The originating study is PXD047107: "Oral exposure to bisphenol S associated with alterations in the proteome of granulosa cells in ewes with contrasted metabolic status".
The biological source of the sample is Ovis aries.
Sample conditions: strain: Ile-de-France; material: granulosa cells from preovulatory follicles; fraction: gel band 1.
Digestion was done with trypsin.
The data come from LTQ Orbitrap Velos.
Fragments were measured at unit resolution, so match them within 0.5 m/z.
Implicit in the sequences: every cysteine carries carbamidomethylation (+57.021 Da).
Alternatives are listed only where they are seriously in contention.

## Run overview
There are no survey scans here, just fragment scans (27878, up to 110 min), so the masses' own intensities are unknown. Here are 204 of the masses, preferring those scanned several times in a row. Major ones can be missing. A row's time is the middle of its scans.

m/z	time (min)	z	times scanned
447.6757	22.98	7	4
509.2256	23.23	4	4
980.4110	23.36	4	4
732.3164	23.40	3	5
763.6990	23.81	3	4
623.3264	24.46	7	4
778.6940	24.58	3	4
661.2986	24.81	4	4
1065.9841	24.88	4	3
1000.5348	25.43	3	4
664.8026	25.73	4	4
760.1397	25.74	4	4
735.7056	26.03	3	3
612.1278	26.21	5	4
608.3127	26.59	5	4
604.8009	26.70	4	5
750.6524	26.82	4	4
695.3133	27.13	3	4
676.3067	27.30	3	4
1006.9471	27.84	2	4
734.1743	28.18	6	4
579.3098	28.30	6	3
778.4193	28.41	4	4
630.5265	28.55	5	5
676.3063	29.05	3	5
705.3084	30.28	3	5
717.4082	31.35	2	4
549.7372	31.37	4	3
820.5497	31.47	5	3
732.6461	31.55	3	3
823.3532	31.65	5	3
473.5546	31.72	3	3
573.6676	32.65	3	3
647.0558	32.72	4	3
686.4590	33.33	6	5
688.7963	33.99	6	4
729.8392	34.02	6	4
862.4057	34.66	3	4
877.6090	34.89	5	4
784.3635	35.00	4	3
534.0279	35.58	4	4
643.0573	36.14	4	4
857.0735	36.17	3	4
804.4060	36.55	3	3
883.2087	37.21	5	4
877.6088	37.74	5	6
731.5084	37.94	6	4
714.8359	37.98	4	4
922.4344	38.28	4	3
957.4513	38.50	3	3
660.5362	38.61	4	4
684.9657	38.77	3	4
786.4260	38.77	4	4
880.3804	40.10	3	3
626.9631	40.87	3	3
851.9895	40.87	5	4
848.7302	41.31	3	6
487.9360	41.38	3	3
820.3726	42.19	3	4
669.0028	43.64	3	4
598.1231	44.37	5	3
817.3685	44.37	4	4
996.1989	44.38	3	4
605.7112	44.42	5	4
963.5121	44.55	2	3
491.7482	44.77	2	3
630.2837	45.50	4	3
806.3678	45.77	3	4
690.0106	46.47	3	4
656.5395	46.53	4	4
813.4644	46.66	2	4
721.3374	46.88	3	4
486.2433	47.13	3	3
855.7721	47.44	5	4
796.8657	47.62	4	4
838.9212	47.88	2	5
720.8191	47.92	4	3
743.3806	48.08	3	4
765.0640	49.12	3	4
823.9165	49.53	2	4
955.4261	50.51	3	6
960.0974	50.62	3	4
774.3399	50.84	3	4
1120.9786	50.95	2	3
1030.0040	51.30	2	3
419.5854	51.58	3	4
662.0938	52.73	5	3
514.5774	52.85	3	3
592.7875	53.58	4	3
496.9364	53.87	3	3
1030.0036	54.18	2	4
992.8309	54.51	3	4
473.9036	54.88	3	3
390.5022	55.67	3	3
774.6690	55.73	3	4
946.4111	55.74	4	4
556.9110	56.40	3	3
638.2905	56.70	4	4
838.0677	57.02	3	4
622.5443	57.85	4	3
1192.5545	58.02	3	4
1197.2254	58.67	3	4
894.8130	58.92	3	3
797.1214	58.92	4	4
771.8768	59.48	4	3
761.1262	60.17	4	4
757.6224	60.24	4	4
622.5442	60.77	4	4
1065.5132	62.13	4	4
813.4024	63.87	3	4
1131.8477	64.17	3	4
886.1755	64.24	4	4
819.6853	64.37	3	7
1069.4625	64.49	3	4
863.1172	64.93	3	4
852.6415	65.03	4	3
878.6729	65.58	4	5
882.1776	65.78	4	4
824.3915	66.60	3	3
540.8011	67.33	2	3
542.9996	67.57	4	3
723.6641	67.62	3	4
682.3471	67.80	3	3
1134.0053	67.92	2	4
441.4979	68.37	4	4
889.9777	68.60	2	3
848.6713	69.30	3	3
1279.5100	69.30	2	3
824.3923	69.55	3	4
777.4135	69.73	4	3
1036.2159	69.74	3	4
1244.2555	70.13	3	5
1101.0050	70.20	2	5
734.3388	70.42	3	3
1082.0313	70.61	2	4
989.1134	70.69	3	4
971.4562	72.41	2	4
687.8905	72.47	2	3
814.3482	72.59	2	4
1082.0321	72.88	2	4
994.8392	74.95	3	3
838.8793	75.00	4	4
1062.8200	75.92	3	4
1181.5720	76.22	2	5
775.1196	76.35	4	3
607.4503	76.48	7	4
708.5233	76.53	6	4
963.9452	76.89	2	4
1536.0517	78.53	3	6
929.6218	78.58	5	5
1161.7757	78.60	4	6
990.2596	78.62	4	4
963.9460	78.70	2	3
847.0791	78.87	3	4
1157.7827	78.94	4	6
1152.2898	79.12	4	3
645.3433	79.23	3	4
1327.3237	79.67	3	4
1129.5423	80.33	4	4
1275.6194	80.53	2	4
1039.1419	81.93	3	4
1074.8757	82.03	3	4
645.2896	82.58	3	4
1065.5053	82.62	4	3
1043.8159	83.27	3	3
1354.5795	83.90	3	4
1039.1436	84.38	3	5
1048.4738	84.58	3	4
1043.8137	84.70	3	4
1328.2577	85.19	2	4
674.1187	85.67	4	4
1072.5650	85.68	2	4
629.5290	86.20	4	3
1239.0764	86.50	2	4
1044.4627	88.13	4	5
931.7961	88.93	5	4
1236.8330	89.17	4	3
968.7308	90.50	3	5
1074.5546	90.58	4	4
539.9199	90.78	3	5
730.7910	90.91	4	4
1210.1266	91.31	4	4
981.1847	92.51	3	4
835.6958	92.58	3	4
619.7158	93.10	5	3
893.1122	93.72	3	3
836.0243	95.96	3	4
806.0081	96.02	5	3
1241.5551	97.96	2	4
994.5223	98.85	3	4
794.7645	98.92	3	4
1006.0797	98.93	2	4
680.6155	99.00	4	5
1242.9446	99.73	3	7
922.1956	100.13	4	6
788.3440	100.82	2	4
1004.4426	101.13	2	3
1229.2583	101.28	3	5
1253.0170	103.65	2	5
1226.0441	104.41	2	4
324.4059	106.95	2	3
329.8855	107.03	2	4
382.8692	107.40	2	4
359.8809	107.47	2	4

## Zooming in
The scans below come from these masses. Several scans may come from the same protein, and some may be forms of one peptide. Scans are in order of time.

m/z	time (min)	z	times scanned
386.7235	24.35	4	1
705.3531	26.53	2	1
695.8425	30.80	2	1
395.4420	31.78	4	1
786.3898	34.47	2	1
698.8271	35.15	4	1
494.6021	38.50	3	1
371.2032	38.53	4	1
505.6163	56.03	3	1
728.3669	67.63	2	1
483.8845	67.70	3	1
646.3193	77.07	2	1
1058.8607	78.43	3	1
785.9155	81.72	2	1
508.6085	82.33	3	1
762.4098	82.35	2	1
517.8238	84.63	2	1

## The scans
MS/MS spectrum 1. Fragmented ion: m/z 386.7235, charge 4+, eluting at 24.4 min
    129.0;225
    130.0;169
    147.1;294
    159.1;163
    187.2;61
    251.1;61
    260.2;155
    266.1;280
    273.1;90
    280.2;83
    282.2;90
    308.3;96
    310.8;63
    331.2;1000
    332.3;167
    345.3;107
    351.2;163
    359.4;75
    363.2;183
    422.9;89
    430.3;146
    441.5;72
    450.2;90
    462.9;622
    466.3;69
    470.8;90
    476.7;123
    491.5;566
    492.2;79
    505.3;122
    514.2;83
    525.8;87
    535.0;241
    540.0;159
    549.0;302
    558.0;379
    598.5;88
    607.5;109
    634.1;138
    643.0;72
Labelled peaks:
mz,ion
147.1,y1
260.2,y2
331.2,y3
430.3,y4
462.9,y9++
491.5,y10++
535.0,y11++
129.0,b2
266.1,b3
282.2,b6++
310.8,b7++
359.4,b8++
514.2,b11++
558.0,b12++
607.5,b13++
643.0,b14++
505.3,b11-H2O++
549.0,b12-H2O++
598.5,b13-H2O++
634.1,b14-H2O++
Putative peptide: AGHLPSGPRPGSVAIK
Posterior probability: 0.99
Source protein: Ferredoxin reductase (FDXR, A0AC11E6Y9)

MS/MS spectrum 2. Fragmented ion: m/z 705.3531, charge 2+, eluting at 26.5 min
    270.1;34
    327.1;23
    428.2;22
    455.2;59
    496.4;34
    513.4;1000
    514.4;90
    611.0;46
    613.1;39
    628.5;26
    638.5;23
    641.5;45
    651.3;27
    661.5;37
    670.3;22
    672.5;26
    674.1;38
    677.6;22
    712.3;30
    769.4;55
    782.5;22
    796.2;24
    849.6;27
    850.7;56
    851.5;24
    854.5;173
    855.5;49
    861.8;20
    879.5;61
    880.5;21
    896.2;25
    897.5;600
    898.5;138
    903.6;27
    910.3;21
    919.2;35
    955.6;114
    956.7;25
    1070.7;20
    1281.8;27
Labelled peaks:
mz,ion
513.4,y4
628.5,y5
854.5,y7
955.6,y8
1070.7,y9
613.1,y11++
1281.8,y12
641.5,y12++
455.2,b5
782.5,b8
897.5,b9
496.4,y4-NH3
879.5,b9-H2O
514.4,y4 isotope
855.5,y7 isotope
898.5,b9 isotope
956.7,y8 isotope
Putative peptide: KGPGDTPEDPLQR
Posterior probability: 0.99
Source protein: Solute carrier family 4 member 1 (Diego blood group) (SLC4A1, A0AC11BQ74)

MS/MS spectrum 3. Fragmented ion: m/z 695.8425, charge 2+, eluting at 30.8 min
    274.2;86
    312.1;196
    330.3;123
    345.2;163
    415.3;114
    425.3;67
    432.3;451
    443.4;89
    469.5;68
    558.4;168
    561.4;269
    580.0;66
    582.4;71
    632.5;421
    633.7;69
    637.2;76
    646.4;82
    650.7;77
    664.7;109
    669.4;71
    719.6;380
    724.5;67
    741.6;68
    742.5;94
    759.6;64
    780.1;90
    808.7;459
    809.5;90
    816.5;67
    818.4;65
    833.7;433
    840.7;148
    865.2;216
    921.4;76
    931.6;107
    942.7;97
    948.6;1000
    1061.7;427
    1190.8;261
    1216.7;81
Labelled peaks:
mz,ion
274.2,y2
345.2,y3
432.3,y4
561.4,y5
632.5,y6
719.6,y7
833.7,y8
948.6,y9
1061.7,y10
1190.8,y11
646.4,y12++
330.3,b3
443.4,b4
558.4,b5
759.6,b7
1216.7,b12
816.5,y8-NH3
312.1,b3-H2O
425.3,b4-H2O
742.5,b7-NH3
415.3,a4 or y4-NH3
931.6,y9-NH3 or a9
Putative peptide: VTEIDNSAESAVR
Posterior probability: 0.99
Source protein: Wolframin (JEQ12_017599, A0A836ADR7)

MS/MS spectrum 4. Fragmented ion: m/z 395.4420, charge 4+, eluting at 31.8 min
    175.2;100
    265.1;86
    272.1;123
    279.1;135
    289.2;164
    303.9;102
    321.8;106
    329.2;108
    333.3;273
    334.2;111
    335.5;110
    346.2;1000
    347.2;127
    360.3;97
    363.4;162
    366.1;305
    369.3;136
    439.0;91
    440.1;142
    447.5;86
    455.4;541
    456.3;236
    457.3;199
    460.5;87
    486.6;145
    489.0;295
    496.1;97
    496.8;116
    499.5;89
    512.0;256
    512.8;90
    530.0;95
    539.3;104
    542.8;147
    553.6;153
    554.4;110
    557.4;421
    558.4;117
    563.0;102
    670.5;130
Labelled peaks: no ion series assigned
Putative peptide: no peptide assigned

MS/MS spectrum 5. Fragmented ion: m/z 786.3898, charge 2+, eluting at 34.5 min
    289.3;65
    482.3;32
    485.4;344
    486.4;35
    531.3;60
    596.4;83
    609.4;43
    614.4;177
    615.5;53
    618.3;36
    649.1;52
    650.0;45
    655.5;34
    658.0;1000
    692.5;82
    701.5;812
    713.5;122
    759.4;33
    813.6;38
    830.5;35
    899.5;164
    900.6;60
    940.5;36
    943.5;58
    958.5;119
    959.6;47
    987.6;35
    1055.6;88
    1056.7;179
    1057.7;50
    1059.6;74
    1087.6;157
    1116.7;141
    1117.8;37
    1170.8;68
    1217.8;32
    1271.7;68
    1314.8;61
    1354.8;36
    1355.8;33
Labelled peaks:
mz,ion
289.3,y3
485.4,y5
614.4,y6
713.5,y7
899.5,y9
1116.7,y11
609.4,y12++
1314.8,y13
658.0,y13++
701.5,y14++
958.5,b10
1087.6,b11
1354.8,b14
596.4,y6-H2O
692.5,y14-H2O++
655.5,b7-H2O
940.5,b10-H2O
486.4,y5 isotope
615.5,y6 isotope
900.6,y9 isotope
959.6,b10 isotope
1117.8,y11 isotope
1355.8,b14 isotope
Putative peptide: AVSPTGCDAVEPVAAK
Posterior probability: 0.99
Source protein: Histidine-rich glycoprotein (JEQ12_001511, A0A836AHB6)

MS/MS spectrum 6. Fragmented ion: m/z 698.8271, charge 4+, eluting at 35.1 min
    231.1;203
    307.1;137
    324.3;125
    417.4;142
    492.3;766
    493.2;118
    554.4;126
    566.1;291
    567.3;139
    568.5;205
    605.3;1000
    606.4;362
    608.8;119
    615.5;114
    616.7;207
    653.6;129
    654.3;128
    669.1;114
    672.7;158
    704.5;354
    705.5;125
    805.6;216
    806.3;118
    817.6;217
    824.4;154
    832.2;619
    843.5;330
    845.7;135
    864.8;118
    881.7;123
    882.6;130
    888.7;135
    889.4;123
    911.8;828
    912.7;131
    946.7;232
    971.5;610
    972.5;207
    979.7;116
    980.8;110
Labelled peaks:
mz,ion
307.1,y2
492.3,y4
605.3,y5
704.5,y6
817.6,y7
946.7,y8
566.1,y10++
805.6,y14++
911.8,y16++
971.5,b7
832.2,b13++
824.4,b6-H2O
979.7,b16-H2O++
417.4,y3-H2O or y11-H2O+++
493.2,y4 isotope
606.4,y5 isotope
705.5,y6 isotope
972.5,b7 isotope
Putative peptide: KHWDDCEPDVSRHPSEIVIGQCK
Posterior probability: 0.99
Source protein: Histidine-rich glycoprotein (JEQ12_001511, A0A836AHB6)

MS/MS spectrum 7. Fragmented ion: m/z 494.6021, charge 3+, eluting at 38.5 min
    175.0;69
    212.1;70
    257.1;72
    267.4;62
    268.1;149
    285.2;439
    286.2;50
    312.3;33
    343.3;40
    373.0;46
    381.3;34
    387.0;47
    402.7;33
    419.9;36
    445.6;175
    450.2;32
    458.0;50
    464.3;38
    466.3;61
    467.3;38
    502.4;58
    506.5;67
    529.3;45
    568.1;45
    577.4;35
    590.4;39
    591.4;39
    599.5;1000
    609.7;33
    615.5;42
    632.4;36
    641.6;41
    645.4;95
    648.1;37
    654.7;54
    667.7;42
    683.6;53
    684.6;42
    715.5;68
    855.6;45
Labelled peaks:
mz,ion
175.0,y1
312.3,y2
645.4,y5
855.6,y7
506.5,y8++
599.5,y9++
445.6,y10+++
285.2,b2
529.3,b8++
268.1,b2-NH3
257.1,a2
Putative peptide: FHWRPIGYIHR
Posterior probability: 0.99
Source protein: Histidine-rich glycoprotein (JEQ12_001511, A0A836AHB6)

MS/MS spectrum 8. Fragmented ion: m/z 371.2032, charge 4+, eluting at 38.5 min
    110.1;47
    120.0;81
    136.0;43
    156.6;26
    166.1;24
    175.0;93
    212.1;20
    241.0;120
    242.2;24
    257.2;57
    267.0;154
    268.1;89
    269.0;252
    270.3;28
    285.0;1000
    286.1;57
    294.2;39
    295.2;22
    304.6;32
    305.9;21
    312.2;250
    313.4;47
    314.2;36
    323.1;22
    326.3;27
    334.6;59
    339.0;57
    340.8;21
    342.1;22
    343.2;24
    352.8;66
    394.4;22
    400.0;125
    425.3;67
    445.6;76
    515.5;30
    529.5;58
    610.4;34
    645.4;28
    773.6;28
Same neutral mass as scan 7, at another charge and at about the same time. The peaks in common include scan 7's b2, y1 and y2.
Labelled peaks:
mz,ion
175.0,y1
312.2,y2
425.3,y3
323.1,y5++
400.0,y9+++
285.0,b2
267.0,b2-H2O
257.2,a2
110.1,imm(H)
120.0,imm(F)
136.0,imm(Y)
Putative peptide: FHWRPIGYIHR
Posterior probability: 0.99
Source protein: Histidine-rich glycoprotein (JEQ12_001511, A0A836AHB6)

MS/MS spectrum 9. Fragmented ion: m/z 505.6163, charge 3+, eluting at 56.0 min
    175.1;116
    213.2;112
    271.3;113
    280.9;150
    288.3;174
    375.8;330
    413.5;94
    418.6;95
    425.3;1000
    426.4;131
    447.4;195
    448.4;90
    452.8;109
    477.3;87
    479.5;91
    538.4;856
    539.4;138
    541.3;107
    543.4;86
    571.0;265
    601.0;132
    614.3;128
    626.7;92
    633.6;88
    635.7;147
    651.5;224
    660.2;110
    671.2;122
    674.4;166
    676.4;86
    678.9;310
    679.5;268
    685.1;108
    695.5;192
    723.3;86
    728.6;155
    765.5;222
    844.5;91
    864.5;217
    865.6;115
Labelled peaks:
mz,ion
175.1,y1
288.3,y2
425.3,y3
538.4,y4
651.5,y5
375.8,y6++
571.0,y9++
635.7,y10++
678.9,y11++
765.5,b7
864.5,b8
671.2,b12++
271.3,y2-NH3
426.4,y3 isotope
539.4,y4 isotope
Putative peptide: ASSEFKDVLLHLR
Posterior probability: 0.99
Source protein: Wolframin (JEQ12_017599, A0A836ADR7)

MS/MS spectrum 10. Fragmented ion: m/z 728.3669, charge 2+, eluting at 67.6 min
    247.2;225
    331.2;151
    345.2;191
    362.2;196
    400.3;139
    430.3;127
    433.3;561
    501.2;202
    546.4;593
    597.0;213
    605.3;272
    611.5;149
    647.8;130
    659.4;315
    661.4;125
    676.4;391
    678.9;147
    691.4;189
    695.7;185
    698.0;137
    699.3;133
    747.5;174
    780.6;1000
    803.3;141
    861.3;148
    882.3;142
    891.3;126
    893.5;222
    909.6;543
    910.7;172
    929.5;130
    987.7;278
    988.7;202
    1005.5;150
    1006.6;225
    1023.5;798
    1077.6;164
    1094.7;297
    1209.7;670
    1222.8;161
Labelled peaks:
mz,ion
362.2,y3
546.4,y5
780.6,y7
909.6,y8
1023.5,y9
1209.7,y10
605.3,y10++
678.9,y11++
247.2,b2
676.4,b5
747.5,b6
1094.7,b9
1222.8,b10
345.2,y3-NH3
691.4,y6-H2O
659.4,b5-NH3
893.5,b7-NH3
1077.6,b9-NH3
433.3,y4 or b3
1005.5,b8-H2O or y9-H2O
1006.6,b8-NH3 or y9-NH3
910.7,y8 isotope
Putative peptide: VFWNEAYLAQSK
Posterior probability: 0.99
Source protein: Solute carrier family 4 member 1 (Diego blood group) (SLC4A1, A0AC11BQ74)

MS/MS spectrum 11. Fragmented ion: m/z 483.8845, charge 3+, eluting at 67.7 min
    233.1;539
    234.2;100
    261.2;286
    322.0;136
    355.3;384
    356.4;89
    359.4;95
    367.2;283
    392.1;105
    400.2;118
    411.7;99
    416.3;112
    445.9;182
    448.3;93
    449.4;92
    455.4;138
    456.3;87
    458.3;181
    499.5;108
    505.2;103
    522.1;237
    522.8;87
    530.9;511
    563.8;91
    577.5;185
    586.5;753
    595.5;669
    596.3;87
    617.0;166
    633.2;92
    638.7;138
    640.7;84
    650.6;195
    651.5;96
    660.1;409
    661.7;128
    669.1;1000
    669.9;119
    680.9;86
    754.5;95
Labelled peaks: no ion series assigned
Putative peptide: no peptide assigned

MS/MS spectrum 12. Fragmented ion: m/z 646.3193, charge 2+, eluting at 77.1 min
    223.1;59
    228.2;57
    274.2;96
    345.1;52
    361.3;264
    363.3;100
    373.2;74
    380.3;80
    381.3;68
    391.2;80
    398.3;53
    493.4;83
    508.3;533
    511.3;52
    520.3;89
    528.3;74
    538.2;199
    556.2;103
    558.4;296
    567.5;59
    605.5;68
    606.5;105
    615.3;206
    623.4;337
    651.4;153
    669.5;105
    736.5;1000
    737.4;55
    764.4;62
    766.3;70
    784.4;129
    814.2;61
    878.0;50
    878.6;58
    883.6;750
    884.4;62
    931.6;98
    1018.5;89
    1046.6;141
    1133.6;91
Labelled peaks:
mz,ion
274.2,y2
361.3,y3
508.3,y4
623.4,y5
736.5,y6
883.6,y7
1046.6,y8
1133.6,y9
567.5,y9++
556.2,b5
669.5,b6
784.4,b7
931.6,b8
1018.5,b9
605.5,y5-H2O
558.4,y9-H2O++
228.2,b3-H2O
391.2,b4-H2O
538.2,b5-H2O
651.4,b6-H2O
766.3,b7-H2O
528.3,a5
737.4,y6 isotope
884.4,y7 isotope
Putative peptide: GTSYFLDFSVR
Posterior probability: 0.99
Source protein: Histidine-rich glycoprotein (JEQ12_001511, A0A836AHB6)

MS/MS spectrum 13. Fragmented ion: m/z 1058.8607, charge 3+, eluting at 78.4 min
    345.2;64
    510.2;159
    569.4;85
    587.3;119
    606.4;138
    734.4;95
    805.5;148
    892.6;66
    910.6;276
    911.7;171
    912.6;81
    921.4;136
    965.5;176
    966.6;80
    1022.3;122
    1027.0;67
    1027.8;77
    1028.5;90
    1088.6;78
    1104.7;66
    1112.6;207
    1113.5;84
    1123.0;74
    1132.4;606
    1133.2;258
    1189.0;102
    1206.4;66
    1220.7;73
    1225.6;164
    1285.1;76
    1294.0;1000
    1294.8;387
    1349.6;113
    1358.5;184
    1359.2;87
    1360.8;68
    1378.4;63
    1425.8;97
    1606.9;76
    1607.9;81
Labelled peaks:
mz,ion
606.4,y6
734.4,y7
805.5,y8
965.5,y9
1112.6,y10
1225.6,y11
1132.4,y20++
1189.0,y21++
1294.0,y23++
1358.5,y24++
345.2,b4
587.3,b6
910.6,b9
1104.7,b20++
1123.0,y20-H2O++
569.4,b6-H2O
892.6,b9-H2O
1022.3,b19-H2O++
1360.8,a13
911.7,b9 isotope
966.6,y9 isotope
1113.5,y10 isotope
Putative peptide: SGEALEPLLPQRPSLETELFCAQGEGSTR selected as M+2
Posterior probability: 0.85
Other possibilities: SGEALEPLLPQ[Deamidated]RPSLETELFCAQGEGSTR selected as M+1 (prob. 0.05)
Source protein: Solute carrier family 4 member 1 (Diego blood group) (SLC4A1, A0AC11BQ74)

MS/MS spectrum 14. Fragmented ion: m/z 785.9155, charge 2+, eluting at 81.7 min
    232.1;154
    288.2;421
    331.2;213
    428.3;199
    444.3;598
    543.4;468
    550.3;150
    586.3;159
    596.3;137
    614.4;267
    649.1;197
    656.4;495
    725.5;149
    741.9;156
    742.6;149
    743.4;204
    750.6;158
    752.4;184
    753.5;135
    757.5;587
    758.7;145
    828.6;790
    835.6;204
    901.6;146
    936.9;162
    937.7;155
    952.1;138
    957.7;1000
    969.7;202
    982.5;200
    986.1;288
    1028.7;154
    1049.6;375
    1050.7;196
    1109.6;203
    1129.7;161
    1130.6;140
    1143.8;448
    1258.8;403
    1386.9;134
Labelled peaks:
mz,ion
232.1,y2
331.2,y3
444.3,y4
543.4,y5
656.4,y6
757.5,y7
828.6,y8
957.7,y9
1143.8,y10
1258.8,y11
1386.9,y12
742.6,y13++
428.3,b4
614.4,b5
743.4,b6
1028.7,b9
596.3,b5-H2O
725.5,b6-H2O
1109.6,b10-H2O
586.3,a5
758.7,y7 isotope
Putative peptide: SPQDWEATLVLVGR
Posterior probability: 0.99
Source protein: Solute carrier family 4 member 1 (Diego blood group) (SLC4A1, A0AC11BQ74)

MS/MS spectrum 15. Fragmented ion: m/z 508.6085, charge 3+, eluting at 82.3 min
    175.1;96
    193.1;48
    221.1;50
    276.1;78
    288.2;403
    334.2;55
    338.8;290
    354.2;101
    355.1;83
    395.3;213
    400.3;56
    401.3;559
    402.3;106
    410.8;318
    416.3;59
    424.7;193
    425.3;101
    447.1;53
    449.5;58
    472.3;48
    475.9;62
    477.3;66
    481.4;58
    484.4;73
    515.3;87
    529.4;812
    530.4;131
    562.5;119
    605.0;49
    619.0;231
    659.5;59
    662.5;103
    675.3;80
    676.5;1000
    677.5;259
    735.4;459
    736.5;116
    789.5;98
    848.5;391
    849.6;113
Labelled peaks:
mz,ion
175.1,y1
288.2,y2
401.3,y3
529.4,y4
676.5,y5
338.8,y5++
789.5,y6
395.3,y6++
400.3,b3
515.3,b4
735.4,b6
848.5,b7
424.7,b7++
562.5,b9++
619.0,b10++
675.3,b11++
659.5,y5-NH3
402.3,y3 isotope
530.4,y4 isotope
677.5,y5 isotope
736.5,b6 isotope
849.6,b7 isotope
Putative peptide: GRWDGYLFQLLR
Posterior probability: 0.99
Source protein: Histidine-rich glycoprotein (JEQ12_001511, A0A836AHB6)

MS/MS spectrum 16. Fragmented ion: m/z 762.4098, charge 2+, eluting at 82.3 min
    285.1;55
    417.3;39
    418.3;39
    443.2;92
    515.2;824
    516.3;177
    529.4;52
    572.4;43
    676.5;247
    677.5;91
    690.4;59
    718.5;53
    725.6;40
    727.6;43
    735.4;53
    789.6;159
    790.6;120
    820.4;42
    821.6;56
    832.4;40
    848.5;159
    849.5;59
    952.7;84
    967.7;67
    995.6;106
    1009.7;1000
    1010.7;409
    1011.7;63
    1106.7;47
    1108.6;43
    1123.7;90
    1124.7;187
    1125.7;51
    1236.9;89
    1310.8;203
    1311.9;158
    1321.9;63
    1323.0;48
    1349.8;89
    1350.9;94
Same neutral mass as scan 15, at another charge and at about the same time. The peaks in common include scan 15's b4, b6, b7, y4, y5 and y6.
Labelled peaks:
mz,ion
529.4,y4
676.5,y5
789.6,y6
952.7,y7
1009.7,y8
1124.7,y9
1310.8,y10
515.2,b4
572.4,b5
735.4,b6
848.5,b7
995.6,b8
1123.7,b9
1236.9,b10
1349.8,b11
718.5,b6-NH3
820.4,a7
1321.9,a11
516.3,b4 isotope
677.5,y5 isotope
849.5,b7 isotope
1010.7,y8 isotope
1125.7,y9 isotope
1311.9,y10 isotope
1350.9,b11 isotope
Putative peptide: GRWDGYLFQLLR
Posterior probability: 0.99
Source protein: Histidine-rich glycoprotein (JEQ12_001511, A0A836AHB6)

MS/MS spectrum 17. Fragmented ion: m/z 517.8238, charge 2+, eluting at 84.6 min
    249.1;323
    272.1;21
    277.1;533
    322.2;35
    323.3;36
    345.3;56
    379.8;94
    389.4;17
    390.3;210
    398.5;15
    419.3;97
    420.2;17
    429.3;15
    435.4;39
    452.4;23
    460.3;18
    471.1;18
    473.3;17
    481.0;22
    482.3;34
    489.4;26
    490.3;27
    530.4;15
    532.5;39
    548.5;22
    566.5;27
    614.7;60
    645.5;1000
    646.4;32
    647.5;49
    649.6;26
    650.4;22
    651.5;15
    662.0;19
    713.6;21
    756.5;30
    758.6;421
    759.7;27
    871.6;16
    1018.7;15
Labelled peaks:
mz,ion
322.2,y2
435.4,y3
548.5,y4
645.5,y5
323.3,y5++
758.6,y6
379.8,y6++
277.1,b2
390.3,b3
713.6,b6
249.1,a2
646.4,y5 isotope
759.7,y6 isotope
Putative peptide: YLLPLIFR
Posterior probability: 0.99
Source protein: Solute carrier family 4 member 1 (Diego blood group) (SLC4A1, A0AC11BQ74)

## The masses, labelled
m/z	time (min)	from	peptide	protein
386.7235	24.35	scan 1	AGHLPSGPRPGSVAIK	FDXR
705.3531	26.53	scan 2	KGPGDTPEDPLQR	SLC4A1
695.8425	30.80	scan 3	VTEIDNSAESAVR	Wolframin (A0A836ADR7)
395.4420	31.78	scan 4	not assigned	-
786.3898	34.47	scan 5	AVSPTGCDAVEPVAAK	Histidine-rich glycoprotein (A0A836AHB6)
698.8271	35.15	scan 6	KHWDDCEPDVSRHPSEIVIGQCK	Histidine-rich glycoprotein (A0A836AHB6)
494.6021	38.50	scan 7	FHWRPIGYIHR	Histidine-rich glycoprotein (A0A836AHB6)
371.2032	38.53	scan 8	FHWRPIGYIHR	Histidine-rich glycoprotein (A0A836AHB6)
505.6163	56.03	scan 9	ASSEFKDVLLHLR	Wolframin (A0A836ADR7)
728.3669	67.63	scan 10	VFWNEAYLAQSK	SLC4A1
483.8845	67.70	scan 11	not assigned	-
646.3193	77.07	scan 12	GTSYFLDFSVR	Histidine-rich glycoprotein (A0A836AHB6)
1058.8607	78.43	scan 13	SGEALEPLLPQRPSLETELFCAQGEGSTR selected as M+2	SLC4A1
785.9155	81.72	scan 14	SPQDWEATLVLVGR	SLC4A1
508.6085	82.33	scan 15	GRWDGYLFQLLR	Histidine-rich glycoprotein (A0A836AHB6)
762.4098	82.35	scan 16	GRWDGYLFQLLR	Histidine-rich glycoprotein (A0A836AHB6)
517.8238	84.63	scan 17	YLLPLIFR	SLC4A1

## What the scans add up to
- Scans 2, 10, 13, 14 and 17: 5 peptides of Solute carrier family 4 member 1 (Diego blood group) (SLC4A1, A0AC11BQ74). These scans cover residues 191-219, 229-242, 307-318, 380-392 and 891-898 of its 930 residues.
- Scans 3 and 9: 2 peptides of Wolframin (JEQ12_017599, A0A836ADR7). These scans cover residues 1143-1155 and 1239-1251 of its 1323 residues.
- Scans 5, 6, 7, 8, 12, 15 and 16: 5 peptides of Histidine-rich glycoprotein (JEQ12_001511, A0A836AHB6). These scans cover residues 42-57, 65-76, 108-130, 215-225 and 472-482 of its 547 residues.